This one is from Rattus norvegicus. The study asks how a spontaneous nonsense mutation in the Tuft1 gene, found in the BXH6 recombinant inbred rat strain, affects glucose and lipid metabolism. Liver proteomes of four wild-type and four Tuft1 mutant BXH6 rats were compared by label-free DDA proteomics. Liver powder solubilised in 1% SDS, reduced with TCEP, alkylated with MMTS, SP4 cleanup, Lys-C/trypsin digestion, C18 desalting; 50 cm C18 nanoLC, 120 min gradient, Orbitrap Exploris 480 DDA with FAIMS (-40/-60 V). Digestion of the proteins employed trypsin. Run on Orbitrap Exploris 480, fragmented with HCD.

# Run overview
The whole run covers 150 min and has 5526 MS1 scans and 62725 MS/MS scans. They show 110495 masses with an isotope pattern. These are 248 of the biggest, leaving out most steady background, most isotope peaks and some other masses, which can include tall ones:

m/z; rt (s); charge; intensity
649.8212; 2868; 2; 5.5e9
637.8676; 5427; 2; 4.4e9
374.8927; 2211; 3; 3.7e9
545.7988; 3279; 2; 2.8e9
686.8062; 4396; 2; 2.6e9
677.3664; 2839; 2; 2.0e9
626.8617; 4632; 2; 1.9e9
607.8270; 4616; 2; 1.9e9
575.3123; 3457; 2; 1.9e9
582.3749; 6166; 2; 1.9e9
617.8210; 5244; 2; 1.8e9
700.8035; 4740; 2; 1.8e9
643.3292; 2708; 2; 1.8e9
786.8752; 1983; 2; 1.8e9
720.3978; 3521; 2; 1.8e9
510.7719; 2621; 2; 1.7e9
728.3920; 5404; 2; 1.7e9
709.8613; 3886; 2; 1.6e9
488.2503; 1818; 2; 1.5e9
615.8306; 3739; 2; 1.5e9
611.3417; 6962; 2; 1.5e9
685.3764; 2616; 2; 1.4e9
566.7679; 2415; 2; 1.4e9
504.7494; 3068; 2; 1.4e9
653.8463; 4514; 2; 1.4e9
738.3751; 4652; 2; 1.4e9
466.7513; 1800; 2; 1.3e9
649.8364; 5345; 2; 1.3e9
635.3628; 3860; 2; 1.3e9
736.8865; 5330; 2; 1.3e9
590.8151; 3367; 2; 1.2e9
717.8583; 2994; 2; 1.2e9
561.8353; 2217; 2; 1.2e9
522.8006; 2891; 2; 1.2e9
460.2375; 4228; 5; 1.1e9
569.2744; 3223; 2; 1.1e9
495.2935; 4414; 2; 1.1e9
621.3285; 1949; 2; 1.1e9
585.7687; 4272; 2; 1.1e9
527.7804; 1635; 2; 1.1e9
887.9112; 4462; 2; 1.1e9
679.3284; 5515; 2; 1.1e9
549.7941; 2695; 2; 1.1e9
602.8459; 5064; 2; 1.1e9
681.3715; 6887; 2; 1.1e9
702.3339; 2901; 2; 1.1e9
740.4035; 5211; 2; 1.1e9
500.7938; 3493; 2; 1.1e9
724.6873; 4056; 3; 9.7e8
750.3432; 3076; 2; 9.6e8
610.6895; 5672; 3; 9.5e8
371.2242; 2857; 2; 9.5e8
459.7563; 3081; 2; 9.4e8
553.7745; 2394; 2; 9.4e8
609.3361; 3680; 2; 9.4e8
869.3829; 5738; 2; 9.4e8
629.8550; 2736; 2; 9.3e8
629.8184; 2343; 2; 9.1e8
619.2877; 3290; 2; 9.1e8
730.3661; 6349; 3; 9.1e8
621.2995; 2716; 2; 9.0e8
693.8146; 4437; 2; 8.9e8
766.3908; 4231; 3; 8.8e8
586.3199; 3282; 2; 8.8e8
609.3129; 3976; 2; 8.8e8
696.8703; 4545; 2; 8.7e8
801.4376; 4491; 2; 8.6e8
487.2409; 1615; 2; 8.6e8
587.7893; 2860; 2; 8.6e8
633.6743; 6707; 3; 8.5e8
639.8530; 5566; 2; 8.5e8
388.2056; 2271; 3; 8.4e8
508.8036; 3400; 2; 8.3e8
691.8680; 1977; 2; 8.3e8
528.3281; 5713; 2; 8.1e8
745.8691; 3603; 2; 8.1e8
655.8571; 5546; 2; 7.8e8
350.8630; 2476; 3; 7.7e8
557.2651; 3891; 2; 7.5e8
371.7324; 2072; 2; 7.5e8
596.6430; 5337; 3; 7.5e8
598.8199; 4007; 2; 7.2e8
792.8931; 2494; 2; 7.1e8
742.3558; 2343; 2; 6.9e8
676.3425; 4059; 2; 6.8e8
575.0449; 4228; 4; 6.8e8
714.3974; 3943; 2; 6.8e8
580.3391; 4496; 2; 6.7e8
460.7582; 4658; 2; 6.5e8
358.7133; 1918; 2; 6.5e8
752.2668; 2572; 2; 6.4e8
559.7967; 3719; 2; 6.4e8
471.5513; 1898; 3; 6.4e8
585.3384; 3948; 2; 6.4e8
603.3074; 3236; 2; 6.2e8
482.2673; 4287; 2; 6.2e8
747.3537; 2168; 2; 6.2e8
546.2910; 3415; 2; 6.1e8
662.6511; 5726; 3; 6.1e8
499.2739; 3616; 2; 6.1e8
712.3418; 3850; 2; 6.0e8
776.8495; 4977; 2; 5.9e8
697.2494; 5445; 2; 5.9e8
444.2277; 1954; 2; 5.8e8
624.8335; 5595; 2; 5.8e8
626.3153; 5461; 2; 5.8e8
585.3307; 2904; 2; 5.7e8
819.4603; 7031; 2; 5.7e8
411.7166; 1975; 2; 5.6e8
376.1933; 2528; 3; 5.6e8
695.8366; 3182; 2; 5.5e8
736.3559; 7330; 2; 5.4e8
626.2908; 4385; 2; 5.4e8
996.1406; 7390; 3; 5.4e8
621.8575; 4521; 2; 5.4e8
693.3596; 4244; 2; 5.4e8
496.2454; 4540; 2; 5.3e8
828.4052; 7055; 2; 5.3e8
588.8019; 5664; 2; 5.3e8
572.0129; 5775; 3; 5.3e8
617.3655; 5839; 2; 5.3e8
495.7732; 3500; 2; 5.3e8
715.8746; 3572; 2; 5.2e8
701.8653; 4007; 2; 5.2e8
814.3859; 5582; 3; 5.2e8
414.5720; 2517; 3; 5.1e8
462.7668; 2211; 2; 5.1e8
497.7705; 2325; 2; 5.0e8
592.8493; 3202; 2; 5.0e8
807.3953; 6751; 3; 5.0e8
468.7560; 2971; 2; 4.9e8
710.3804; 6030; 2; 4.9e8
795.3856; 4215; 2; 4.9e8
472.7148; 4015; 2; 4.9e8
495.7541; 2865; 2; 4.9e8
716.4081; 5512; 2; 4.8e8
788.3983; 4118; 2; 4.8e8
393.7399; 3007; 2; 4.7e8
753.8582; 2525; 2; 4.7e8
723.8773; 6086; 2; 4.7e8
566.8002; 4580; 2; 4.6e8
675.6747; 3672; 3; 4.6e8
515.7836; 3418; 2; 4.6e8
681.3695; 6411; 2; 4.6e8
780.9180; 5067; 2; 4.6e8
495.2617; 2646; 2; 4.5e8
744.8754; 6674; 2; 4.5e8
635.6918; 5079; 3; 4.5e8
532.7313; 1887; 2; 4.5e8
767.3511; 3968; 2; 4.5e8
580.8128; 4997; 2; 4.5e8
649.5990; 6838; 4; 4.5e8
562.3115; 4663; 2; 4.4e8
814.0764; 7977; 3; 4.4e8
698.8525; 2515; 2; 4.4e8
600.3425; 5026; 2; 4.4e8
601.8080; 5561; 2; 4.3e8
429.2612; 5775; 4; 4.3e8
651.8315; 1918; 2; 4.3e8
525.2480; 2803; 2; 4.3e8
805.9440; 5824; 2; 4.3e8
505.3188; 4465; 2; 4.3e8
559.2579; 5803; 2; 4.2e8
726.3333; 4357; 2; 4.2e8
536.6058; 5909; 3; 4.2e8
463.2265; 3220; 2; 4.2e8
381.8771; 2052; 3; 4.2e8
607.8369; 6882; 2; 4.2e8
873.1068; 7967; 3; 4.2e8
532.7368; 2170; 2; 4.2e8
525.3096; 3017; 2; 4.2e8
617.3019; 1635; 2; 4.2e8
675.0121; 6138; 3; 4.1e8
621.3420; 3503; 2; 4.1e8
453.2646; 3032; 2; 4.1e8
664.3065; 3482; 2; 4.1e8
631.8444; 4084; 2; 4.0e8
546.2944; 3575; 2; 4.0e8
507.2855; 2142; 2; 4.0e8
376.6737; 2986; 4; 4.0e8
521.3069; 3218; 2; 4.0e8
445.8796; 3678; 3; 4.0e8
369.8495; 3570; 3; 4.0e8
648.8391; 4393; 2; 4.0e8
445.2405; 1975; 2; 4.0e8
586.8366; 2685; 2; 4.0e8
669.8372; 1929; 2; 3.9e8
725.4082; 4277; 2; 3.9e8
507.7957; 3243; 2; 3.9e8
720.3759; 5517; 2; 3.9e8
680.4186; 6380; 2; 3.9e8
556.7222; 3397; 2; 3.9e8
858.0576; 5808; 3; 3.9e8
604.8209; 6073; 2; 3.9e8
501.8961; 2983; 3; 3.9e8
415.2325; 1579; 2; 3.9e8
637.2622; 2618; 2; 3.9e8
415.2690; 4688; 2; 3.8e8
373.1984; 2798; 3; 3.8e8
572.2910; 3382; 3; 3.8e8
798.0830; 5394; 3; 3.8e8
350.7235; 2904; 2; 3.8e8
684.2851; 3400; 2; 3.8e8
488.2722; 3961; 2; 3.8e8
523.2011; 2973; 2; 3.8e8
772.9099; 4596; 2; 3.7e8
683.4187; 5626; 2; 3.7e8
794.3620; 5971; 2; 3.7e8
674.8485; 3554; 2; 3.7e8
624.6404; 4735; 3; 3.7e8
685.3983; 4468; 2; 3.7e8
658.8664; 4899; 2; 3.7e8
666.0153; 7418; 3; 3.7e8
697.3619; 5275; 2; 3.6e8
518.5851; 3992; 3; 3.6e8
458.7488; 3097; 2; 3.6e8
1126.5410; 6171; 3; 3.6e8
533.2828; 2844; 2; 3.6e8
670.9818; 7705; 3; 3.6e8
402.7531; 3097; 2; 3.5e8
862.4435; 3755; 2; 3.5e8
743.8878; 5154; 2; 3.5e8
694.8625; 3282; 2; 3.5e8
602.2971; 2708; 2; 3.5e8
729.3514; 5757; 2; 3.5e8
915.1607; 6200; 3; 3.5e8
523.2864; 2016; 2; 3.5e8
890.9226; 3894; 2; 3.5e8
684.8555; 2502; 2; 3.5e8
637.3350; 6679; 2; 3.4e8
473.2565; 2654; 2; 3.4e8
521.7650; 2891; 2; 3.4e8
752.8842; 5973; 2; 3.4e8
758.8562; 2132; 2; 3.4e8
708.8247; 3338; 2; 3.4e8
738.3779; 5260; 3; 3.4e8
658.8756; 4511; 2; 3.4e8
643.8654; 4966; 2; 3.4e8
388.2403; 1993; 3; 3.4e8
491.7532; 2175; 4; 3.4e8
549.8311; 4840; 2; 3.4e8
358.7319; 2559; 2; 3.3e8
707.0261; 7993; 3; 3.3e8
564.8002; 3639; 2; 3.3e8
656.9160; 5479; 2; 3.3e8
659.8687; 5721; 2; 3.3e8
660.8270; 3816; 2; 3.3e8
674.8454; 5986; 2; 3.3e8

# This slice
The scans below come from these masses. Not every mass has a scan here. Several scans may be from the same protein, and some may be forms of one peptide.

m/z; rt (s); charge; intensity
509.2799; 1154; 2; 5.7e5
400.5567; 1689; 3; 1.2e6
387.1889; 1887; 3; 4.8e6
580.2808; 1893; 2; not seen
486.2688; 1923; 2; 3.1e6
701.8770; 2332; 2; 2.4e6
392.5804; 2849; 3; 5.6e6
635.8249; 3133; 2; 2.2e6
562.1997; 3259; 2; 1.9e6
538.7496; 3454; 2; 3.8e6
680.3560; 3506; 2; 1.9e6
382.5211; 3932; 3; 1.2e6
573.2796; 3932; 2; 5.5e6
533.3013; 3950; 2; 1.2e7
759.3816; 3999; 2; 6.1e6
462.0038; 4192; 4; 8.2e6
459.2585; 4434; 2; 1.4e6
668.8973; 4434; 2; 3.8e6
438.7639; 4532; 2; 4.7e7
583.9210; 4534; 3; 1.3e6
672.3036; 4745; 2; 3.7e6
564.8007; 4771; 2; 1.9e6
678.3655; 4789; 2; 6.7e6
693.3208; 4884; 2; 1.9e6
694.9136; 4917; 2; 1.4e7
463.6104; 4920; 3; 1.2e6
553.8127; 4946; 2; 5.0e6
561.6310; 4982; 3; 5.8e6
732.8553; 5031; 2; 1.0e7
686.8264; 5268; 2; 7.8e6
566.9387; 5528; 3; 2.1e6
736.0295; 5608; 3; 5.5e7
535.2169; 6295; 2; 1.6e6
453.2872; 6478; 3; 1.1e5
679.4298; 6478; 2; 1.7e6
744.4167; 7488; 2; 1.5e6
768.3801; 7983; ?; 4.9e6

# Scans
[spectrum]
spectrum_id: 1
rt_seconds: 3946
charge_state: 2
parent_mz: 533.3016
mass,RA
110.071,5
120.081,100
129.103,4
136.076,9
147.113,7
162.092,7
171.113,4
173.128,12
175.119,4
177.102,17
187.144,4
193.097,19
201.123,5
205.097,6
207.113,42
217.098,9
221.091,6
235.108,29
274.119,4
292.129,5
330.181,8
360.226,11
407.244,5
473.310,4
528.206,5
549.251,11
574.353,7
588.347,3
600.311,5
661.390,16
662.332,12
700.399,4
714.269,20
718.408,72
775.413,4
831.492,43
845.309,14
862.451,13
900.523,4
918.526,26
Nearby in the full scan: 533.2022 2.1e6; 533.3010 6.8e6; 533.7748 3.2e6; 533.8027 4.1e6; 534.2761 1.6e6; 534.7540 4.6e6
Likeliest peptide: FSLGSTINVK
Assignment confidence: 99%
Protein: Complement C4 (C4, P08649)
Explained peaks:
m/z 120.081: F immonium
m/z 718.408: y7
m/z 831.492: y8
m/z 207.113: a2
m/z 235.108: b2
m/z 918.526: y9
m/z 661.390: y6
m/z 173.128: internal SL-CO
m/z 360.226: y3
m/z 217.098: b2-H2O
m/z 330.181: b3-H2O
m/z 574.353: y5
m/z 147.113: y1
m/z 201.123: internal SL
m/z 407.244: y8-H2O²⁺
m/z 473.310: y4
m/z 129.103: y1-H2O
m/z 700.399: y7-H2O
m/z 171.113: internal LG
m/z 900.523: y9-H2O

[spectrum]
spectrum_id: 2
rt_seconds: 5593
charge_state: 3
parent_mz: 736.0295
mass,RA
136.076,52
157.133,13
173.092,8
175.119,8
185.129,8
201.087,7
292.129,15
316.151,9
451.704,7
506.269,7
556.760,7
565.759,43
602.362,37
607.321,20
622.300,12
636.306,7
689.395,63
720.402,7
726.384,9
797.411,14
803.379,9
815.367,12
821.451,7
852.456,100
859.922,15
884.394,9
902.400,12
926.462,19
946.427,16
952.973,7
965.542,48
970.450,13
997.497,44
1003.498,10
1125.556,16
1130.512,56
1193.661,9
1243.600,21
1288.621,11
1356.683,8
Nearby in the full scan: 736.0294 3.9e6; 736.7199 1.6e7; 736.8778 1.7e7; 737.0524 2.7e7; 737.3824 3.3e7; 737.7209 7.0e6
Likeliest peptide: EATSVLGEHQALC[+45.9877]TITSFPR
Assignment confidence: 90%
Protein: Glutamate--cysteine ligase catalytic subunit (Gclc, P19468)
Explained peaks:
m/z 607.321: y5
m/z 859.922: y15²⁺
m/z 970.450: y8
m/z 1003.498: y18²⁺
m/z 803.379: y14²⁺
m/z 173.092: a2
m/z 175.119: y1
m/z 506.269: y4
m/z 821.451: y7
m/z 201.087: b2
m/z 952.973: y17²⁺
m/z 720.402: y6
Probably co-isolated: ALYQAEAFVADFK (2+, m/z 736.88): b2 185.129, y6 726.384, y8 926.462, y9 997.497, y10 1125.556, y11 1288.621

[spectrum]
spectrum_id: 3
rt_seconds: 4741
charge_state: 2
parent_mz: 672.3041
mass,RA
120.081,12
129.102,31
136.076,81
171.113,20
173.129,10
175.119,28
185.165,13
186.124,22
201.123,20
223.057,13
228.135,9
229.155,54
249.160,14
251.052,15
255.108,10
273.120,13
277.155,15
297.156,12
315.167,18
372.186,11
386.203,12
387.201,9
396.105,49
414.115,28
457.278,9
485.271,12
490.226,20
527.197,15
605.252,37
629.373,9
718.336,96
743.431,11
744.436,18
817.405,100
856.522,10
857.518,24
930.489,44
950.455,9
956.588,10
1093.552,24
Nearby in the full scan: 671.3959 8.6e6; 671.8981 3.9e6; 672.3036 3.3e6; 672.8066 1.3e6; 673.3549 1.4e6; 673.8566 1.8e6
Likeliest peptide: C[+45.9877]TYLVLDEADR
Assignment confidence: 99%
Protein: RNA helicase (Ddx17, A6HSS3)
Explained peaks:
m/z 817.405: y7
m/z 718.336: y6
m/z 136.076: Y immonium
m/z 396.105: b3-H2O
m/z 930.489: y8
m/z 605.252: y5
m/z 175.119: y1
m/z 414.115: b3
m/z 1093.552: y9
m/z 490.226: y4
m/z 527.197: b4
m/z 277.155: internal YL
m/z 251.052: b2
m/z 249.160: internal YL-CO
m/z 273.120: y2-NH3
m/z 223.057: a2

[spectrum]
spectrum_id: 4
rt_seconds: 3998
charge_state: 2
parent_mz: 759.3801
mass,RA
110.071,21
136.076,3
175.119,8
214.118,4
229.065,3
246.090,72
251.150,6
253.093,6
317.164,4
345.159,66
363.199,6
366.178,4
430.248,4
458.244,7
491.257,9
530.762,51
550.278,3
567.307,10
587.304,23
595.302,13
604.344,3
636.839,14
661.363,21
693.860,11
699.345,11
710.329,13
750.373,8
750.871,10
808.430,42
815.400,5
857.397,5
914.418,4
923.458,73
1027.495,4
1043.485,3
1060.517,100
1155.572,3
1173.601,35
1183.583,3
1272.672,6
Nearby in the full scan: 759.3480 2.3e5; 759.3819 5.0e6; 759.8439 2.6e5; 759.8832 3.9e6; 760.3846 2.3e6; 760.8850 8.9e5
Likeliest peptide: MNVLHDFGIQSTR
Assignment confidence: 99%
Protein: Glucose-6-phosphatase catalytic subunit 1 (G6pc1, P43428)
Explained peaks:
m/z 1060.517: y9
m/z 923.458: y8
m/z 246.090: b2
m/z 345.159: b3
m/z 530.762: y9²⁺
m/z 808.430: y7
m/z 1173.601: y10
m/z 587.304: y10²⁺
m/z 661.363: y6
m/z 110.071: H immonium
m/z 636.839: y11²⁺
m/z 595.302: b5
m/z 710.329: b6
m/z 693.860: y12²⁺
m/z 750.871: parent-NH3²⁺
m/z 567.307: a5
m/z 491.257: y4
m/z 175.119: y1
m/z 750.373: parent-H2O²⁺
m/z 458.244: b4
m/z 1272.672: y11
m/z 363.199: y3
m/z 251.150: internal LH
m/z 253.093: internal HD
m/z 857.397: b7
m/z 1027.495: b9
m/z 317.164: a3
m/z 214.118: internal NV
m/z 430.248: a4
m/z 914.418: b8
m/z 366.178: internal LHD
m/z 1043.485: y9-NH3
m/z 604.344: y5
m/z 229.065: b2-NH3

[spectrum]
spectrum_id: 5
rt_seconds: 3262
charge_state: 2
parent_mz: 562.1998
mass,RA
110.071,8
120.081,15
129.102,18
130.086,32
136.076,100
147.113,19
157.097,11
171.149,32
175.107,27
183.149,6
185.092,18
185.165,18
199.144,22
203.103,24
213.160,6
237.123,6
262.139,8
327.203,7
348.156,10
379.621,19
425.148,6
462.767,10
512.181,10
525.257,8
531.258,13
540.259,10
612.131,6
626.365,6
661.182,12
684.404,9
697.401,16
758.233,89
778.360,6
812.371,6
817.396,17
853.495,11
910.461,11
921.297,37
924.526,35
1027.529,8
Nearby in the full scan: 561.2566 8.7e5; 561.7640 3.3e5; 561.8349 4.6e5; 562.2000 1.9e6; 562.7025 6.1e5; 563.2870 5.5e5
Likeliest peptide: TTYPC[+45.9877]SC[+45.9877]EK
Assignment confidence: 99%
Protein: CD82 antigen (Cd82, O70352)
Explained peaks:
m/z 136.076: Y immonium
m/z 758.233: y6
m/z 921.297: y7
m/z 130.086: y1-NH3
m/z 175.107: a2
m/z 203.103: b2
m/z 379.621: y6²⁺
m/z 147.113: y1
m/z 129.102: y1-H2O
m/z 185.092: b2-H2O
m/z 661.182: y5
m/z 512.181: y4
m/z 348.156: b3-H2O
m/z 612.131: internal PC[+45.9877]SC[+45.9877]E
m/z 425.148: y3

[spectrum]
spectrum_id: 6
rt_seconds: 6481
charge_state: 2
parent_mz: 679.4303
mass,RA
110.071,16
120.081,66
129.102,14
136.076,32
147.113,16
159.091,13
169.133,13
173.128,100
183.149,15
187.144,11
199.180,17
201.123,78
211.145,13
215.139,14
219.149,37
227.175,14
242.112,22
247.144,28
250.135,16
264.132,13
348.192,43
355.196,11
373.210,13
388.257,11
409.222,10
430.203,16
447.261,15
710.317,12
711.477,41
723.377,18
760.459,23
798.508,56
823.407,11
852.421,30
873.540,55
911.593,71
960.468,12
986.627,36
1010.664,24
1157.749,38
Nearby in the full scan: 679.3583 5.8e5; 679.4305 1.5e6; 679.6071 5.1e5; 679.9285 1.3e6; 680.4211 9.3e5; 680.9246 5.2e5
Likeliest peptide: TVFVLSPILLQK
Assignment confidence: 99%
Protein: Peroxisomal ATPase PEX1 (Pex1, D3ZZB2)
Explained peaks:
m/z 173.128: a2
m/z 201.123: b2
m/z 911.593: y8
m/z 120.081: F immonium
m/z 798.508: y7
m/z 348.192: b3
m/z 711.477: y6
m/z 219.149: internal VF-CO
m/z 247.144: internal VF
m/z 1010.664: y9
m/z 199.180: internal IL-CO
m/z 147.113: y1
m/z 183.149: internal PI-CO
m/z 447.261: b4
m/z 227.175: internal IL
m/z 129.102: y1-H2O
m/z 211.145: internal PI
m/z 388.257: y3

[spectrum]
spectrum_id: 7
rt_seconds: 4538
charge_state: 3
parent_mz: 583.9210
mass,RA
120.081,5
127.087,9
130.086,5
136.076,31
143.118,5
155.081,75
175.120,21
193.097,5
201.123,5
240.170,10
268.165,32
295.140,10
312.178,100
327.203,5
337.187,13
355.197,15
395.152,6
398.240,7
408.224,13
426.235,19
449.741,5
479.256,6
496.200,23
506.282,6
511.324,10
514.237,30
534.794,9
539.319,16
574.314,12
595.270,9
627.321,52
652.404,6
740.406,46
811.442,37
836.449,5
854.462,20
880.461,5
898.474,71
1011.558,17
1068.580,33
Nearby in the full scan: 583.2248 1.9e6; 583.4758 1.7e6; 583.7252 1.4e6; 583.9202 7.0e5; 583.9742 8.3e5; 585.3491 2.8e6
Likeliest peptide: IQEYC[+45.9877]YDNIHFMK
Assignment confidence: 60%
Also possible: M[+15.9949]GSESEC[+45.9877]GPWHRRR (prob. 5%)
Protein: eIF5-mimic protein 2 (Bzw1, Q6P7P5), if the peptide is right
Explained peaks (first sequence):
m/z 136.076: Y immonium
m/z 120.081: F immonium
m/z 130.086: y1-NH3

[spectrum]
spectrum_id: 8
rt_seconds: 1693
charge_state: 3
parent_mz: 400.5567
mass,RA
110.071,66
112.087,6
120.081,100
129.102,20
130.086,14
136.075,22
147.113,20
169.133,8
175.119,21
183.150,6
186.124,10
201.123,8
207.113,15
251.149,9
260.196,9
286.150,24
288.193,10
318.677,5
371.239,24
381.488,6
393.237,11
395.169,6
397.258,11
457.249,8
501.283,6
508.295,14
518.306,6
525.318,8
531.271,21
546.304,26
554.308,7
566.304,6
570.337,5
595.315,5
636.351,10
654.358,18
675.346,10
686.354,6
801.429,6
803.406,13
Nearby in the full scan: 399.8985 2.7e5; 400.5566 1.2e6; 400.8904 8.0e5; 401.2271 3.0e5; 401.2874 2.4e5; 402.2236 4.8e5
Likeliest peptide: REIFEQHLK
Assignment confidence: 99%
Protein: Mitochondrial inner membrane m-AAA protease component paraplegin (Spg7, Q7TT47)
Explained peaks:
m/z 120.081: F immonium
m/z 110.071: H immonium
m/z 546.304: b4
m/z 371.239: a3
m/z 286.150: b2
m/z 147.113: y1
m/z 129.102: y1-H2O
m/z 654.358: y5
m/z 130.086: y1-NH3
m/z 508.295: y4-NH3
m/z 803.406: b6
m/z 397.258: y3
m/z 636.351: y5-H2O
m/z 675.346: b5
m/z 251.149: internal HL
m/z 260.196: y2
m/z 525.318: y4
m/z 518.306: a4
m/z 395.169: internal EQH
m/z 801.429: y6
m/z 112.087: R-NH3 immonium
m/z 318.677: y5-H2O²⁺

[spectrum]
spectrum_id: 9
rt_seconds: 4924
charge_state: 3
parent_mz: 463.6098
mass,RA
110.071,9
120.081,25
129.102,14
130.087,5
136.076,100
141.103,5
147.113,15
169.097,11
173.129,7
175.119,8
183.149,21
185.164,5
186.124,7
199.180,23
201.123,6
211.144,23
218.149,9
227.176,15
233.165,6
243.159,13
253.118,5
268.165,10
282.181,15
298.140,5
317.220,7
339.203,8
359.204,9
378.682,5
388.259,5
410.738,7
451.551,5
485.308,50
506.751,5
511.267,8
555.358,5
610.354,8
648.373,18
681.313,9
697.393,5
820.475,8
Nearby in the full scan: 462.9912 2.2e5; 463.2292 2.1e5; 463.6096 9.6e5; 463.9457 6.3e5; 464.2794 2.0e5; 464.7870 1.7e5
Likeliest peptide: LLVSAGSLYPAVAK
Assignment confidence: 99%
Protein: Complement C4 (C4, P08649)
Explained peaks:
m/z 136.076: Y immonium
m/z 485.308: y5
m/z 199.180: a2
m/z 648.373: y6
m/z 147.113: y1
m/z 227.176: b2
m/z 129.102: y1-H2O
m/z 243.159: y5²⁺
m/z 169.097: internal PA
m/z 268.165: internal PAV
m/z 218.149: y2
m/z 339.203: internal PAVA
m/z 610.354: b7-H2O
m/z 317.220: y3
m/z 201.123: y2-NH3
m/z 130.087: y1-NH3
m/z 388.259: y4
m/z 141.103: internal PA-CO

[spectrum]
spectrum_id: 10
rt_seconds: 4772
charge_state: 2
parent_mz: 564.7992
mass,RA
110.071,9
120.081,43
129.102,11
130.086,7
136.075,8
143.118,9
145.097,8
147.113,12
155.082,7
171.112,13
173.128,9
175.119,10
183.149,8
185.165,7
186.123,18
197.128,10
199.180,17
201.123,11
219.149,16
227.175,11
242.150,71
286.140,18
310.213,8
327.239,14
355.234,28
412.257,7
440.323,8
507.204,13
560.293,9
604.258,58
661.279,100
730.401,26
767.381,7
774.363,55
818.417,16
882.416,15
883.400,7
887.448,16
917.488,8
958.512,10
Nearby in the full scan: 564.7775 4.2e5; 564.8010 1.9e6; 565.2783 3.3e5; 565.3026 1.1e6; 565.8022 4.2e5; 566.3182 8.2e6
Likeliest peptide: GALLLGPPGC[+45.9877]GK
Assignment confidence: 99%
Protein: Mitochondrial inner membrane m-AAA protease component paraplegin (Spg7, Q7TT47)
Explained peaks:
m/z 661.279: y7
m/z 242.150: b3
m/z 604.258: y6
m/z 774.363: y8
m/z 355.234: b4
m/z 186.123: y2-H2O
m/z 199.180: internal LL-CO
m/z 887.448: y9
m/z 327.239: a4
m/z 507.204: y5
m/z 171.112: internal LG
m/z 147.113: y1
m/z 129.102: y1-H2O
m/z 227.175: internal LL
m/z 143.118: internal LG-CO
m/z 155.082: internal GP
m/z 130.086: y1-NH3

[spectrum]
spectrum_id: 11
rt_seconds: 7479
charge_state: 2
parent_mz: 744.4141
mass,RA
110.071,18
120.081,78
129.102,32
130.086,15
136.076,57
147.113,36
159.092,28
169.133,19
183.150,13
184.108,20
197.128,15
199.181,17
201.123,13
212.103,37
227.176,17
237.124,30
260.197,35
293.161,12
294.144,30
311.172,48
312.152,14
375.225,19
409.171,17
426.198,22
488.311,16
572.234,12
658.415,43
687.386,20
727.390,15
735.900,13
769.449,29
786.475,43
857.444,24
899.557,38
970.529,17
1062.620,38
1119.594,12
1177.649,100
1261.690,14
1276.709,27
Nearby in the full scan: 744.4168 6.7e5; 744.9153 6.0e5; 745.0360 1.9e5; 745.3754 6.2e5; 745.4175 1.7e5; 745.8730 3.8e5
Likeliest peptide: NPVDYIQGLLDLK
Assignment confidence: 99%
Protein: Cullin-3 (Cul3, B5DF89)
Explained peaks:
m/z 1177.649: y10
m/z 136.076: Y immonium
m/z 311.172: b3
m/z 786.475: y7
m/z 658.415: y6
m/z 1062.620: y9
m/z 899.557: y8
m/z 212.103: b2
m/z 147.113: y1
m/z 260.197: y2
m/z 129.102: y1-H2O
m/z 294.144: b3-NH3
m/z 769.449: y7-NH3
m/z 1276.709: y11
m/z 426.198: b4
m/z 687.386: y12²⁺
m/z 184.108: a2
m/z 169.133: internal PV-CO
m/z 375.225: y3
m/z 199.181: internal LL-CO
m/z 409.171: b4-NH3
m/z 227.176: internal LL
m/z 488.311: y4
m/z 197.128: internal PV
m/z 130.086: y1-NH3
m/z 735.900: parent-NH3²⁺
m/z 572.234: b5-NH3
m/z 293.161: b3-H2O

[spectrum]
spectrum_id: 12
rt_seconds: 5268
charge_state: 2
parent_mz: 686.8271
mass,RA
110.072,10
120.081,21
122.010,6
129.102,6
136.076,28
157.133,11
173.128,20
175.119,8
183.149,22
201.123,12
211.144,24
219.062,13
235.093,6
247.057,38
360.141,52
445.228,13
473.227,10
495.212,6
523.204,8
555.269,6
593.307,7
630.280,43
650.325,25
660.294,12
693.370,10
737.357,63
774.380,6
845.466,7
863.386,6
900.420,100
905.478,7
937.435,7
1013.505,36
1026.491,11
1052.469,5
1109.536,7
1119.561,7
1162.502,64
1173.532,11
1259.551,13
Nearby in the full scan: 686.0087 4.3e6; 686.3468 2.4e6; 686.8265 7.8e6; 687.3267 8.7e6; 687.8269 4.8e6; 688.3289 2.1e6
Likeliest peptide: LPC[+45.9877]IYSGFSSPR
Assignment confidence: 99%
Protein: Junctional adhesion molecule A (F11r, Q9JHY1)
Explained peaks:
m/z 900.420: y8
m/z 1162.502: y10
m/z 737.357: y7
m/z 360.141: b3
m/z 630.280: y11²⁺
m/z 247.057: internal PC[+45.9877]
m/z 1013.505: y9
m/z 136.076: Y immonium
m/z 650.325: y6
m/z 211.144: b2
m/z 183.149: a2
m/z 120.081: F immonium
m/z 219.062: internal PC[+45.9877]-CO
m/z 445.228: a4
m/z 1259.551: y11
m/z 473.227: b4
m/z 523.204: internal PC[+45.9877]IY
m/z 175.119: y1
m/z 593.307: y5

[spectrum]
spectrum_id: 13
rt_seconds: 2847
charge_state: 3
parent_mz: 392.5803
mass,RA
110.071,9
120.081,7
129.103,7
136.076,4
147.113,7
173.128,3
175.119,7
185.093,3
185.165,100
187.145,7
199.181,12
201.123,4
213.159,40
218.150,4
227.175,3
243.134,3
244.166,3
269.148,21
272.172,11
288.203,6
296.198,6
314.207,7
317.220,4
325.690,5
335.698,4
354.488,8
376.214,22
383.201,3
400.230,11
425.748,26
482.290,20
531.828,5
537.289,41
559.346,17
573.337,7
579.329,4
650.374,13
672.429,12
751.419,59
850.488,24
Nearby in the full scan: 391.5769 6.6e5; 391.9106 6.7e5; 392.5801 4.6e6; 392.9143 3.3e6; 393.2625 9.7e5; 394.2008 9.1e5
Likeliest peptide: IVIVTIHQPR
Assignment confidence: 99%
Protein: ATP-binding cassette sub-family G member 5 (Abcg5, Q99PE7)
Explained peaks:
m/z 185.165: a2
m/z 751.419: y6
m/z 537.289: y4
m/z 213.159: b2
m/z 425.748: y7²⁺
m/z 850.488: y7
m/z 376.214: y6²⁺
m/z 269.148: y4²⁺
m/z 482.290: y8²⁺
m/z 650.374: y5
m/z 272.172: y2
m/z 400.230: y3
m/z 110.071: H immonium
m/z 314.207: internal IVT
m/z 175.119: y1
m/z 296.198: internal IVT-H2O
m/z 325.690: y5²⁺
m/z 531.828: y9²⁺
m/z 201.123: internal VT
m/z 173.128: internal VT-CO
m/z 383.201: y3-NH3

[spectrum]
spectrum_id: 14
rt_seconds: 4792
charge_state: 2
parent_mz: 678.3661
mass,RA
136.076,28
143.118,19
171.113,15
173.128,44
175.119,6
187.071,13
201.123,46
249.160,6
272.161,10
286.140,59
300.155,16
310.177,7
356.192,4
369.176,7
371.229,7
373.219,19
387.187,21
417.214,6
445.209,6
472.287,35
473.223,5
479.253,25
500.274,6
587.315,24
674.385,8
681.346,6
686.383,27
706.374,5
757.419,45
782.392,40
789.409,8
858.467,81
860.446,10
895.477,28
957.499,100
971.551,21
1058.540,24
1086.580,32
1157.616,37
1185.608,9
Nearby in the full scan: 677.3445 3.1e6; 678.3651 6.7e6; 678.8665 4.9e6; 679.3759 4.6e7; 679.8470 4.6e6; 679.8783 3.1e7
Likeliest peptide: GIDLPADTVEGLR
Assignment confidence: 99%
Protein: Adenosine deaminase (Ada, Q920P6)
Explained peaks:
m/z 957.499: y9
m/z 286.140: b3
m/z 479.253: y9²⁺
m/z 387.187: internal ADTV
m/z 143.118: a2
m/z 171.113: b2
m/z 860.446: y8
m/z 1185.608: y11
m/z 674.385: y6
m/z 789.409: y7
m/z 175.119: y1
Probably co-isolated: EGLYITEEIYK (2+, m/z 679.35): b2 187.071, b3 300.155, y2 310.177, y5 681.346, y6 782.392, y7 895.477, y8 1058.540

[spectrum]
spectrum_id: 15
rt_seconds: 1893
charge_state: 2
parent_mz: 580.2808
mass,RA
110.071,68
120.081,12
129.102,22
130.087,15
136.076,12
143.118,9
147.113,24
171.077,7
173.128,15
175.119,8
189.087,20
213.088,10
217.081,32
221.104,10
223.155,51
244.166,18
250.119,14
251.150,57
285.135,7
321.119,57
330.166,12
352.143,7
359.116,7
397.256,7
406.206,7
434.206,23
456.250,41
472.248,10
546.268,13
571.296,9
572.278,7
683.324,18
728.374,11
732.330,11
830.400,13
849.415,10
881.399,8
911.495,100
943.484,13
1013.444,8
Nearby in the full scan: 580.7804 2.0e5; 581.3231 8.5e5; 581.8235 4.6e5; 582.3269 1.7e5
Likeliest peptide: SELFHHFDK
Assignment confidence: 99%
Protein: ATP-binding cassette sub-family G member 5 (Abcg5, Q99PE7)
Explained peaks:
m/z 110.071: H immonium
m/z 217.081: b2
m/z 147.113: y1
m/z 129.102: y1-H2O
m/z 189.087: a2
m/z 683.324: y5
m/z 130.087: y1-NH3
m/z 830.400: y6
m/z 546.268: y4
m/z 943.484: y7
m/z 330.166: b3
m/z 120.081: F immonium
m/z 472.248: y7²⁺
m/z 1013.444: b8

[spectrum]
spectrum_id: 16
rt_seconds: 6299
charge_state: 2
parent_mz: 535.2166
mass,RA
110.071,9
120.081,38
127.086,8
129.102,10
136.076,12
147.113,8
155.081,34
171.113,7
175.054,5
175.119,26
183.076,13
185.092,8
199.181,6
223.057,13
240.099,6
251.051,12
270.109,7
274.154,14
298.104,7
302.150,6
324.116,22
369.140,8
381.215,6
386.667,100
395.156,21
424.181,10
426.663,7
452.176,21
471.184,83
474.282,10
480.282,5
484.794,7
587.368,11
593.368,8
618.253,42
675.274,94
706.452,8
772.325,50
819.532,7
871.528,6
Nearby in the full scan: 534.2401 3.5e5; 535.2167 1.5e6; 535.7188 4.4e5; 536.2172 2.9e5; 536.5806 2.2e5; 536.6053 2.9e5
Likeliest peptide: [-17.0265]-QADPGFFC[+45.9877]R
Assignment confidence: 99%
Protein: Phosphomevalonate kinase (Pmvk, F7FJH6)
Explained peaks:
m/z 386.667: y6²⁺
m/z 675.274: y5
m/z 471.184: y3
m/z 772.325: y6
m/z 618.253: y4
m/z 120.081: F immonium
m/z 155.081: a2
m/z 175.119: y1
m/z 324.116: y2
m/z 452.176: b5
m/z 395.156: b4
m/z 183.076: b2
m/z 424.181: a5
m/z 270.109: a3
m/z 298.104: b3
m/z 302.150: internal PGF

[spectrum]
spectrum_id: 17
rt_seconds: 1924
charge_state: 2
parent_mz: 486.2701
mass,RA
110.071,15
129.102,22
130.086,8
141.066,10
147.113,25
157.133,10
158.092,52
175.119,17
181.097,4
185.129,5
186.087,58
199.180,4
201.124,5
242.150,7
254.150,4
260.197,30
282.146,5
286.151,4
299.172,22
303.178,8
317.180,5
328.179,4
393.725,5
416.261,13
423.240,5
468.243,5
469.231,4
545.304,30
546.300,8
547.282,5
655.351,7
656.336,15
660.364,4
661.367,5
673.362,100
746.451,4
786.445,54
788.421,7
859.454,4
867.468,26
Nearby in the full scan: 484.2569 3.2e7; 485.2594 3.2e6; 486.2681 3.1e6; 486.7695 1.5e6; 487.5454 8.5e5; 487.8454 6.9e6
Likeliest peptide: NAIQEIQR
Assignment confidence: 99%
Protein: Cullin-3 (Cul3, B5DF89)
Explained peaks:
m/z 673.362: y5
m/z 186.087: b2
m/z 786.445: y6
m/z 158.092: a2
m/z 545.304: y4
m/z 299.172: b3
m/z 175.119: y1
m/z 656.336: y5-NH3
m/z 416.261: y3
m/z 157.133: internal AI-CO
m/z 303.178: y2
m/z 242.150: internal IQ
m/z 655.351: y5-H2O
m/z 282.146: b3-NH3
m/z 393.725: y6²⁺
m/z 185.129: internal AI
m/z 328.179: y5-H2O²⁺
m/z 286.151: y2-NH3

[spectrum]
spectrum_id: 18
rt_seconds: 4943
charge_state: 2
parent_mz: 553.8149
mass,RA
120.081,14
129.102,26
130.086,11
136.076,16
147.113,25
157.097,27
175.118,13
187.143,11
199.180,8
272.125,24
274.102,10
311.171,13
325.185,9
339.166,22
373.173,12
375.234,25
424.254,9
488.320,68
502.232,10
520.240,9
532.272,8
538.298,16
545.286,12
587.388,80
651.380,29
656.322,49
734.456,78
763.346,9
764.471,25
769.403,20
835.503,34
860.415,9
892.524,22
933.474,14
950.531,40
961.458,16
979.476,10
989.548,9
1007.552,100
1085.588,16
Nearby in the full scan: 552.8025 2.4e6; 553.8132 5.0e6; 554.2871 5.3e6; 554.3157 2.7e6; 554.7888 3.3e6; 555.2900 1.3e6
Likeliest peptide: VGDTFVLSLR
Assignment confidence: 99%
Protein: Complement C4 (C4, P08649)
Explained peaks:
m/z 1007.552: y9
m/z 587.388: y5
m/z 734.456: y6
m/z 488.320: y4
m/z 950.531: y8
m/z 835.503: y7
m/z 157.097: b2
m/z 129.102: a2
m/z 375.234: y3
m/z 272.125: b3
m/z 120.081: F immonium
m/z 175.118: y1
m/z 373.173: b4
m/z 274.102: internal GDT
m/z 502.232: b5-H2O
m/z 520.240: b5
m/z 989.548: y9-H2O
Probably co-isolated: LTQILSYLR (2+, m/z 553.83): y4 538.298, y5 651.380, y6 764.471, y7 892.524

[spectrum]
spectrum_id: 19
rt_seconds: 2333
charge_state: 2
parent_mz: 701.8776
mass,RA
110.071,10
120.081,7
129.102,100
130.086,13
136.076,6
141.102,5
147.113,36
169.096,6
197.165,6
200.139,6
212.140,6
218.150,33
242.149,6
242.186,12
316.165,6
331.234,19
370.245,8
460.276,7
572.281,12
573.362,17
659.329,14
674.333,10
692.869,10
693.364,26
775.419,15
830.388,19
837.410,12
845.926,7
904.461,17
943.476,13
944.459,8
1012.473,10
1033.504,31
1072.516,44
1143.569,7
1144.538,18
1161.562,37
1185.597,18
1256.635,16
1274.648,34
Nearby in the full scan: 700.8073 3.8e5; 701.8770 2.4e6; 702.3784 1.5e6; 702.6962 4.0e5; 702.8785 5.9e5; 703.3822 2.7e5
Likeliest peptide: KLQEESDLELAK
Assignment confidence: 99%
Protein: Eukaryotic translation initiation factor 3 subunit J (Eif3j, A0JPM9)
Explained peaks:
m/z 129.102: y1-H2O
m/z 1072.516: b9
m/z 1161.562: y10
m/z 147.113: y1
m/z 1274.648: y11
m/z 218.150: y2
m/z 1033.504: y9
m/z 693.364: parent-NH3²⁺
m/z 331.234: y3
m/z 830.388: b7
m/z 1144.538: y10-NH3
m/z 1185.597: b10
m/z 573.362: y5
m/z 904.461: y8
m/z 1256.635: b11
m/z 775.419: y7
m/z 943.476: b8
m/z 130.086: y1-NH3
m/z 242.186: b2
m/z 572.281: y10-H2O²⁺
m/z 692.869: parent-H2O²⁺
m/z 370.245: b3
m/z 460.276: y4
m/z 200.139: y2-H2O
m/z 242.149: internal LQ

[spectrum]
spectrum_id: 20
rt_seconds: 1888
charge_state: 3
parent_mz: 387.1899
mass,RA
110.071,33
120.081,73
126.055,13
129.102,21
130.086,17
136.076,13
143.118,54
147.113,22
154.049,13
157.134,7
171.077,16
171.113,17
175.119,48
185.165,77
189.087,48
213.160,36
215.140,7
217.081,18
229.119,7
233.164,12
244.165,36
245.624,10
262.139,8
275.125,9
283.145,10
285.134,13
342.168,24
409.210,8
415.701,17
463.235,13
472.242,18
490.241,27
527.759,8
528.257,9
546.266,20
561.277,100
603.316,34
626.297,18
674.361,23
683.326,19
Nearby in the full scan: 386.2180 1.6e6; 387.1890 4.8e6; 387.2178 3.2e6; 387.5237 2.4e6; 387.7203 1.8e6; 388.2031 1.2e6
Same neutral mass as scan 15, in a different charge state and at about the same time. The peaks in common include scan 15's b2, y1, y4, y5 and y7²⁺.
Likeliest peptide: SELFHHFDK
Assignment confidence: 99%
Protein: ATP-binding cassette sub-family G member 5 (Abcg5, Q99PE7)
Explained peaks:
m/z 120.081: F immonium
m/z 189.087: a2
m/z 110.071: H immonium
m/z 342.168: y5²⁺
m/z 147.113: y1
m/z 129.102: y1-H2O
m/z 546.266: y4
m/z 683.326: y5
m/z 472.242: y7²⁺
m/z 217.081: b2
m/z 130.086: y1-NH3
m/z 415.701: y6²⁺
m/z 463.235: y7-H2O²⁺
m/z 528.257: y4-H2O
m/z 262.139: y2
m/z 527.759: y8-H2O²⁺
m/z 409.210: y3

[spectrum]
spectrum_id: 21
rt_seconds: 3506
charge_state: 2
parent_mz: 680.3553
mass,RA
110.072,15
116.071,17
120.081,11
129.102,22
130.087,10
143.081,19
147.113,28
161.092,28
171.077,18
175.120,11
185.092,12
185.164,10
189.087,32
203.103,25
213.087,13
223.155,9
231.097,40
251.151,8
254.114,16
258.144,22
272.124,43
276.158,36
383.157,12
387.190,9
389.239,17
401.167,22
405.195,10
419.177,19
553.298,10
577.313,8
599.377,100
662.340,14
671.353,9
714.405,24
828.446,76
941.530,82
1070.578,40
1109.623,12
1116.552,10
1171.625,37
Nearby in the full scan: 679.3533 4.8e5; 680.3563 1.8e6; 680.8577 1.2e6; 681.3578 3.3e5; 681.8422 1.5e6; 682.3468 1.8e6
Likeliest peptide: STTELNDPLIEK
Assignment confidence: 99%
Protein: LIM domain 7 (Lmo7, A0ABK0LP56)
Explained peaks:
m/z 599.377: y5
m/z 941.530: y8
m/z 828.446: y7
m/z 272.124: b3-H2O
m/z 1070.578: y9
m/z 231.097: internal TE
m/z 1171.625: y10
m/z 276.158: y2
m/z 189.087: b2
m/z 147.113: y1
m/z 161.092: a2
m/z 203.103: internal TT
m/z 714.405: y6
m/z 258.144: y2-H2O
m/z 401.167: b4-H2O
m/z 129.102: y1-H2O
m/z 419.177: b4
m/z 171.077: b2-H2O
m/z 389.239: y3
m/z 213.087: internal DP
m/z 185.092: internal DP-CO
m/z 130.087: y1-NH3
m/z 671.353: parent-H2O²⁺
m/z 577.313: y10-H2O²⁺

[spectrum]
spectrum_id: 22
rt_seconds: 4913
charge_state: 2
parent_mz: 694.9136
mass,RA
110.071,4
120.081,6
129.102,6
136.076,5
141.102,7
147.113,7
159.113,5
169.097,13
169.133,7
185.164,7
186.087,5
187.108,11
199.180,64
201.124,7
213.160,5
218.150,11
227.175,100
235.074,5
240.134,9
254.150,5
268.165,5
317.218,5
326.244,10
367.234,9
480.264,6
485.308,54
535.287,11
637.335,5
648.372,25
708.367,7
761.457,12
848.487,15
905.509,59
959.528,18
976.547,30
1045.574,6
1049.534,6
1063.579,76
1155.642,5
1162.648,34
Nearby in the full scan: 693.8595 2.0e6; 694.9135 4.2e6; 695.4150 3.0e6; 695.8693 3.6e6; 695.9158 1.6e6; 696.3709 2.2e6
Same neutral mass as scan 9, in a different charge state and at about the same time. The peaks in common include scan 9's b2, y1, y2, y3, y5 and y6.
Likeliest peptide: LLVSAGSLYPAVAK
Assignment confidence: 99%
Protein: Complement C4 (C4, P08649)
Explained peaks:
m/z 227.175: b2
m/z 1063.579: y11
m/z 199.180: a2
m/z 905.509: y9
m/z 485.308: y5
m/z 1162.648: y12
m/z 976.547: y10
m/z 648.372: y6
m/z 959.528: y10-NH3
m/z 848.487: y8
m/z 169.097: internal PA
m/z 761.457: y7
m/z 218.150: y2
m/z 187.108: internal VS
m/z 326.244: b3
m/z 141.102: internal PA-CO
m/z 185.164: internal LV-CO
m/z 201.124: y2-NH3
m/z 147.113: y1
m/z 129.102: y1-H2O
m/z 480.264: y10-NH3²⁺
m/z 1045.574: y11-H2O
m/z 136.076: Y immonium
m/z 268.165: internal PAV
m/z 317.218: y3
m/z 159.113: internal VS-CO
m/z 213.160: internal LV

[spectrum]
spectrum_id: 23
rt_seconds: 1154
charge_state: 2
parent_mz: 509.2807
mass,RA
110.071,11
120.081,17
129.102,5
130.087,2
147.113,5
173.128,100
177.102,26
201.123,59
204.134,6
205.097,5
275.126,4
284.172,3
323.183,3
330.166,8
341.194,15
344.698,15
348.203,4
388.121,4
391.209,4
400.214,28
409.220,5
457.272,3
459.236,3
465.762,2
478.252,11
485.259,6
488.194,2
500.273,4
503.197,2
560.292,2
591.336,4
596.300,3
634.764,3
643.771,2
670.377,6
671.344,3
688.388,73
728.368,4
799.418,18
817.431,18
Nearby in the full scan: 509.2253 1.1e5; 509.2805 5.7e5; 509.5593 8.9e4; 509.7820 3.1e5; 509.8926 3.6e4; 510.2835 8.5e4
Likeliest peptide: SLEPLHHGK
Assignment confidence: 99%
Protein: Peroxisomal ATPase PEX1 (Pex1, D3ZZB2)
Explained peaks:
m/z 173.128: a2
m/z 688.388: y6
m/z 201.123: b2
m/z 400.214: y7-H2O²⁺
m/z 799.418: y7-H2O
m/z 817.431: y7
m/z 341.194: y3
m/z 344.698: y6²⁺
m/z 478.252: y4
m/z 110.071: H immonium
m/z 330.166: b3
m/z 204.134: y2
m/z 485.259: internal PLHH
m/z 409.220: y7²⁺
m/z 129.102: y1-H2O
m/z 147.113: y1
m/z 275.126: internal HH
m/z 500.273: parent-H2O²⁺
m/z 348.203: internal PLH
m/z 591.336: y5
m/z 323.183: y3-H2O
m/z 130.087: y1-NH3
m/z 465.762: y8²⁺

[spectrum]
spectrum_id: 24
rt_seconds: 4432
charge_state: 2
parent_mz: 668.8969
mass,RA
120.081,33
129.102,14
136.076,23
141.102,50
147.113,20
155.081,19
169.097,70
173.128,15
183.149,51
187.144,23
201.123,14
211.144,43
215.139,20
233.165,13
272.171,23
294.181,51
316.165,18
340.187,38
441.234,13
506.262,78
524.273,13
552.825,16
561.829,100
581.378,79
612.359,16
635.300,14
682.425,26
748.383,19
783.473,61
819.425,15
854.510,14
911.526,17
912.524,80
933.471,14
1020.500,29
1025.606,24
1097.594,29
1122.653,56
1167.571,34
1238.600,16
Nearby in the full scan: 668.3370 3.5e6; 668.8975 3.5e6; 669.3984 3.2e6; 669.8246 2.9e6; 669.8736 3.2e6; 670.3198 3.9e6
Likeliest peptide: ITPLETTPVIPR
Assignment confidence: 99%
Protein: Peroxisomal ATPase PEX1 (Pex1, D3ZZB2)
Explained peaks:
m/z 561.829: y10²⁺
m/z 912.524: y8
m/z 581.378: y5
m/z 783.473: y7
m/z 1122.653: y10
m/z 294.181: b3-H2O
m/z 183.149: internal PL-CO
m/z 211.144: internal PL
m/z 340.187: internal PLE
m/z 682.425: y6
m/z 1025.606: y9
m/z 187.144: a2
m/z 272.171: y2
m/z 215.139: b2
m/z 612.359: y11²⁺
m/z 552.825: y10-H2O²⁺
m/z 441.234: internal TPLE

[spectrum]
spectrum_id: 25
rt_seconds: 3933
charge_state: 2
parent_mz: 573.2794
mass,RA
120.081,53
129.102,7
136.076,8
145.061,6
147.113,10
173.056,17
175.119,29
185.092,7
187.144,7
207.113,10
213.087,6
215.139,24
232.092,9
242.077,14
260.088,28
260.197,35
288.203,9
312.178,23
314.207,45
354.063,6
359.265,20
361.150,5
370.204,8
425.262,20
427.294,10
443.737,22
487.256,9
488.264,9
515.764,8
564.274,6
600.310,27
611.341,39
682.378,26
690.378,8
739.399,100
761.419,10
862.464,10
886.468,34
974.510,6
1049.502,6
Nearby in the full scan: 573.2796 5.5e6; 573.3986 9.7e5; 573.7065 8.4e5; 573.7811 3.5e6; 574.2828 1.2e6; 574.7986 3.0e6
Likeliest peptide: DGSFGAWLHR
Assignment confidence: 99%
Protein: Complement C4 (C4, P08649)
Explained peaks:
m/z 739.399: y6
m/z 120.081: F immonium
m/z 611.341: y4
m/z 886.468: y7
m/z 175.119: y1
m/z 260.088: b3
m/z 682.378: y5
m/z 312.178: y2
m/z 443.737: y7²⁺
m/z 425.262: y3
m/z 173.056: b2
m/z 242.077: b3-H2O
m/z 232.092: a3
m/z 487.256: y8²⁺
m/z 370.204: y6²⁺
m/z 515.764: y9²⁺
m/z 145.061: a2
m/z 564.274: parent-H2O²⁺

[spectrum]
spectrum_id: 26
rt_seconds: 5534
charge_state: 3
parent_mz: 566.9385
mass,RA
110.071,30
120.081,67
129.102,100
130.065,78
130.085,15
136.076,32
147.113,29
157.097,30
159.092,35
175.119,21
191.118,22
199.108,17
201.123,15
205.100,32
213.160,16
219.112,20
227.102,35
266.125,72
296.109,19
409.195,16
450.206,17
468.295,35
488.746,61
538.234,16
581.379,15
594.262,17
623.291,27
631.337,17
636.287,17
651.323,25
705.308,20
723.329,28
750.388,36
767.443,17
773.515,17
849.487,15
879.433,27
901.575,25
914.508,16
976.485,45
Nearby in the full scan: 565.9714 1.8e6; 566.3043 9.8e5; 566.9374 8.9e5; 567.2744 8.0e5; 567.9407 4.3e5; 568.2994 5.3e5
Likeliest peptide: HQPSWSPEVLELC[+45.9877]K
Assignment confidence: 99%
Protein: Adenosine deaminase (Ada, Q920P6)
Explained peaks:
m/z 129.102: y1-H2O
m/z 266.125: b2
m/z 488.746: y8²⁺
m/z 976.485: y8
m/z 750.388: y6
m/z 159.092: W immonium
m/z 227.102: internal PE
m/z 205.100: y3²⁺
m/z 110.071: H immonium
m/z 147.113: y1
m/z 723.329: b6
m/z 879.433: y7
m/z 651.323: y5
m/z 705.308: b6-H2O
m/z 296.109: y2
m/z 636.287: b5
m/z 199.108: internal PE-CO
m/z 450.206: b4
m/z 409.195: y3
m/z 213.160: internal VL
m/z 538.234: y4
m/z 130.085: y1-NH3

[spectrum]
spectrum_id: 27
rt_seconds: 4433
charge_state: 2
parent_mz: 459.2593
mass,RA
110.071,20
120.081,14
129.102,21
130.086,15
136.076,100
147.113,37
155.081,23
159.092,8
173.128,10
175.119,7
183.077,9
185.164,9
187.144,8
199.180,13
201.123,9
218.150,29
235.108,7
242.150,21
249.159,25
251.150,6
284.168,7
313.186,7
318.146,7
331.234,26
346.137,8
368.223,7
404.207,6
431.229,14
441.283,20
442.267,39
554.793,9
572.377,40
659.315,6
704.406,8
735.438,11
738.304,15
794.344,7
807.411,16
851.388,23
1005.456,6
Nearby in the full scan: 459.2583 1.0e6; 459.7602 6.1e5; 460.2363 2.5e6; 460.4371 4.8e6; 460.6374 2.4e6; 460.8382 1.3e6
Likeliest peptide: [-17.0265]-QAYIQLAK
Assignment confidence: 99%
Protein: Transcription factor A, mitochondrial (Tfam, Q91ZW1)
Explained peaks:
m/z 136.076: Y immonium
m/z 572.377: y5
m/z 442.267: y4-NH3
m/z 147.113: y1
m/z 218.150: y2
m/z 331.234: y3
m/z 155.081: a2
m/z 242.150: internal IQ
m/z 129.102: y1-H2O
m/z 441.283: y4-H2O
m/z 130.086: y1-NH3
m/z 735.438: y6
m/z 201.123: y2-NH3
m/z 183.077: b2
m/z 346.137: b3
m/z 313.186: internal QLA
m/z 318.146: a3
m/z 368.223: y6²⁺
m/z 235.108: internal AY

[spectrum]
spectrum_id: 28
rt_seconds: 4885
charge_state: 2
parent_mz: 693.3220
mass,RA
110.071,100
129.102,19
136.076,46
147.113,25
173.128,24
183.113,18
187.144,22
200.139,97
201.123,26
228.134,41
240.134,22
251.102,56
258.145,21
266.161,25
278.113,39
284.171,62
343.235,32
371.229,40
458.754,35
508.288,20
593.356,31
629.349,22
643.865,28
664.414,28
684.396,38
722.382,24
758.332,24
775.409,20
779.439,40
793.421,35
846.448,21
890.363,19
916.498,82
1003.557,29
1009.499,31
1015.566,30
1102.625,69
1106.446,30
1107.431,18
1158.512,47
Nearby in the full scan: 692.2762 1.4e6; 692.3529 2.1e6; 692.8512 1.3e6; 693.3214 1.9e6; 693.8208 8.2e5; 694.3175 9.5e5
Likeliest peptide: NLC[+45.9877]YANTINWK
Assignment confidence: 99%
Protein: Receptor protein-tyrosine kinase (Egfr, A0ABK0LZB0)
Explained peaks:
m/z 200.139: a2
m/z 1158.512: y9
m/z 136.076: Y immonium
m/z 228.134: b2
m/z 147.113: y1
m/z 846.448: y7
m/z 775.409: y6
m/z 129.102: y1-H2O

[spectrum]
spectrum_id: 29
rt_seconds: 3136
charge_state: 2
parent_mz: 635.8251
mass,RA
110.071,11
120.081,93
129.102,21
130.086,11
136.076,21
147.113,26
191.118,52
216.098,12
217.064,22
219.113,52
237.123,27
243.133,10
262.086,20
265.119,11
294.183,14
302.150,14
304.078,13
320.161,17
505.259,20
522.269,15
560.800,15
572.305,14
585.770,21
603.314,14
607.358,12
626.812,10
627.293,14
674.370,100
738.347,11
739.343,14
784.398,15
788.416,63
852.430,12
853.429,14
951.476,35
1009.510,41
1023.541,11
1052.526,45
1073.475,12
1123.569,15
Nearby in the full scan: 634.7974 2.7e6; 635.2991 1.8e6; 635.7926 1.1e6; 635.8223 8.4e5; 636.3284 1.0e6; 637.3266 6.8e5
Likeliest peptide: FATYNPSTLEK
Assignment confidence: 90%
Protein: Retinaldehyde dehydrogenase 3 (Aldh1a3, Q8K4D8)
Explained peaks:
m/z 674.370: y6
m/z 120.081: F immonium
m/z 788.416: y7
m/z 219.113: b2
m/z 191.118: a2
m/z 1052.526: y9
m/z 951.476: y8
m/z 237.123: internal TY-CO
m/z 147.113: y1
m/z 136.076: Y immonium
m/z 129.102: y1-H2O
m/z 320.161: b3
m/z 1123.569: y10
m/z 302.150: b3-H2O
m/z 130.086: y1-NH3
m/z 265.119: internal TY
m/z 243.133: internal LE
m/z 626.812: parent-H2O²⁺

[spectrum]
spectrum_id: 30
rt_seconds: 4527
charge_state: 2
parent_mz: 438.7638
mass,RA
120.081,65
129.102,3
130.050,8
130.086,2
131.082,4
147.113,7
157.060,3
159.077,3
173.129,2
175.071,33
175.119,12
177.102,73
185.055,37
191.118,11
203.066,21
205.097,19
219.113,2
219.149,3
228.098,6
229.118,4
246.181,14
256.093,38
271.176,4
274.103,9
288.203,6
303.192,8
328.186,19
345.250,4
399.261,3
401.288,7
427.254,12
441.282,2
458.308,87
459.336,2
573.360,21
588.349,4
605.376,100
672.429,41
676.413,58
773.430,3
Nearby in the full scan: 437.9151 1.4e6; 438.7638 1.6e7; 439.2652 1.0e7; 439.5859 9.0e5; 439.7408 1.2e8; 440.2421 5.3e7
Likeliest peptide: GFVDLVVK
Assignment confidence: 99%
Protein: NADH-cytochrome b5 reductase 3 (Cyb5r3, P20070)
Explained peaks:
m/z 177.102: a2
m/z 120.081: F immonium
m/z 672.429: y6
m/z 573.360: y5
m/z 205.097: b2
m/z 328.186: internal VDL
m/z 246.181: y2
m/z 427.254: internal VDLV
m/z 147.113: y1
m/z 345.250: y3
m/z 129.102: y1-H2O
m/z 130.086: y1-NH3
Probably co-isolated: DSAFGLLR (2+, m/z 439.74): y1 175.119, b2 203.066, b3 274.103, y2 288.203, y3 401.288, y4 458.308, y5 605.376, y6 676.413

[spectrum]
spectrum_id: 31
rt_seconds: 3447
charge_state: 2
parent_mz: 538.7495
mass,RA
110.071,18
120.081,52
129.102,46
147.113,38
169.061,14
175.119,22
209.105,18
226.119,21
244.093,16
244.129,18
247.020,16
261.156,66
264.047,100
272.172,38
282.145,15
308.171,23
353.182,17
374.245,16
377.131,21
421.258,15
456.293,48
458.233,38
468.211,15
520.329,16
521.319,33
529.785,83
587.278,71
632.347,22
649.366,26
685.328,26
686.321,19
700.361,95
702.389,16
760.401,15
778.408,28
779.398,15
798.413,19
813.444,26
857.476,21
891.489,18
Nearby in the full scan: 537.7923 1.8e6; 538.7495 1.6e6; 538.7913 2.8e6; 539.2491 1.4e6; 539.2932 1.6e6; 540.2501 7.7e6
Likeliest peptide: C[+45.9877]NILEGEPR
Assignment confidence: 99%
Protein: Receptor protein-tyrosine kinase (Egfr, A0ABK0LZB0)
Explained peaks:
m/z 264.047: b2
m/z 700.361: y6
m/z 587.278: y5
m/z 458.233: y4
m/z 272.172: y2
m/z 813.444: y7
m/z 175.119: y1
m/z 377.131: b3
m/z 247.020: b2-NH3

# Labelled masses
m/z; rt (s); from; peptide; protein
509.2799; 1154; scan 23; SLEPLHHGK; Pex1
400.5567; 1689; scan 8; REIFEQHLK; Spg7
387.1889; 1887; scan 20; SELFHHFDK; Abcg5
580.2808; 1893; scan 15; SELFHHFDK; Abcg5
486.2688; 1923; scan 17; NAIQEIQR; Cul3
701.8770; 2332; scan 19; KLQEESDLELAK; Eif3j
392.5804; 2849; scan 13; IVIVTIHQPR; Abcg5
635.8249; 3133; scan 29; FATYNPSTLEK; Aldh1a3
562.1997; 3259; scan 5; TTYPC[+45.9877]SC[+45.9877]EK; Cd82
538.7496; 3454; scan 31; C[+45.9877]NILEGEPR; Egfr
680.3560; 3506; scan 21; STTELNDPLIEK; Lmo7
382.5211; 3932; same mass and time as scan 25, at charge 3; DGSFGAWLHR; C4
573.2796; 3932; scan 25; DGSFGAWLHR; C4
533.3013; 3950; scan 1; FSLGSTINVK; C4
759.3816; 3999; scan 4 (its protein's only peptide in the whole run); MNVLHDFGIQSTR; G6pc1 (rests on one peptide)
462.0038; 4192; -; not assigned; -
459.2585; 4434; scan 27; [-17.0265]-QAYIQLAK; Tfam
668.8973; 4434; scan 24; ITPLETTPVIPR; Pex1
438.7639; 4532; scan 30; GFVDLVVK; Cyb5r3
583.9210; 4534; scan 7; IQEYC[+45.9877]YDNIHFMK (uncertain); Bzw1, if the peptide is right
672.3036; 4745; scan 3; C[+45.9877]TYLVLDEADR; Ddx17
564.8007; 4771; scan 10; GALLLGPPGC[+45.9877]GK; Spg7
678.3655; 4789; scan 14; GIDLPADTVEGLR; Ada
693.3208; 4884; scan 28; NLC[+45.9877]YANTINWK; Egfr
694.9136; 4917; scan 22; LLVSAGSLYPAVAK; C4
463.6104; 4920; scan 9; LLVSAGSLYPAVAK; C4
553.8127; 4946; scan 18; VGDTFVLSLR; C4
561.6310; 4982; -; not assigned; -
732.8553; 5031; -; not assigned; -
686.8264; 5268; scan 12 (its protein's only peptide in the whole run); LPC[+45.9877]IYSGFSSPR; F11r (rests on one peptide)
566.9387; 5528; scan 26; HQPSWSPEVLELC[+45.9877]K; Ada
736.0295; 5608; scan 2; EATSVLGEHQALC[+45.9877]TITSFPR; Gclc
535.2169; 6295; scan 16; [-17.0265]-QADPGFFC[+45.9877]R; Pmvk
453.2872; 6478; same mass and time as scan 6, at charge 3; TVFVLSPILLQK; Pex1
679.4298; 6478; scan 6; TVFVLSPILLQK; Pex1
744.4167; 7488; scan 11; NPVDYIQGLLDLK; Cul3
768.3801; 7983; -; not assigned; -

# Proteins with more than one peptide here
- Scans 1, 9, 18, 22 and 25: 4 peptides of Complement C4 (C4, P08649). These scans cover residues 443-456, 482-491, 1058-1067 and 1355-1364 of its 1737 residues.
- Scans 6, 23 and 24: 3 peptides of Peroxisomal ATPase PEX1 (Pex1, D3ZZB2). These scans cover residues 402-410, 431-442 and 515-526 of its 1292 residues.
- Scans 8 and 10: 2 peptides of Mitochondrial inner membrane m-AAA protease component paraplegin (Spg7, Q7TT47). These scans cover residues 344-355 and 486-494 of its 781 residues.
- Scans 11 and 17: 2 peptides of Cullin-3 (Cul3, B5DF89). These scans cover residues 39-46 and 337-349 of its 768 residues.
- Scans 13, 15 and 20: 2 peptides of ATP-binding cassette sub-family G member 5 (Abcg5, Q99PE7). These scans cover residues 245-263 of its 652 residues.
- Scans 14 and 26: 2 peptides of Adenosine deaminase (Ada, Q920P6). These scans cover residues 35-47 and 157-170 of its 352 residues.
- Scans 28 and 31: 2 peptides of Receptor protein-tyrosine kinase (Egfr, A0ABK0LZB0). These scans cover residues 473-483 and 544-552 of its 1214 residues.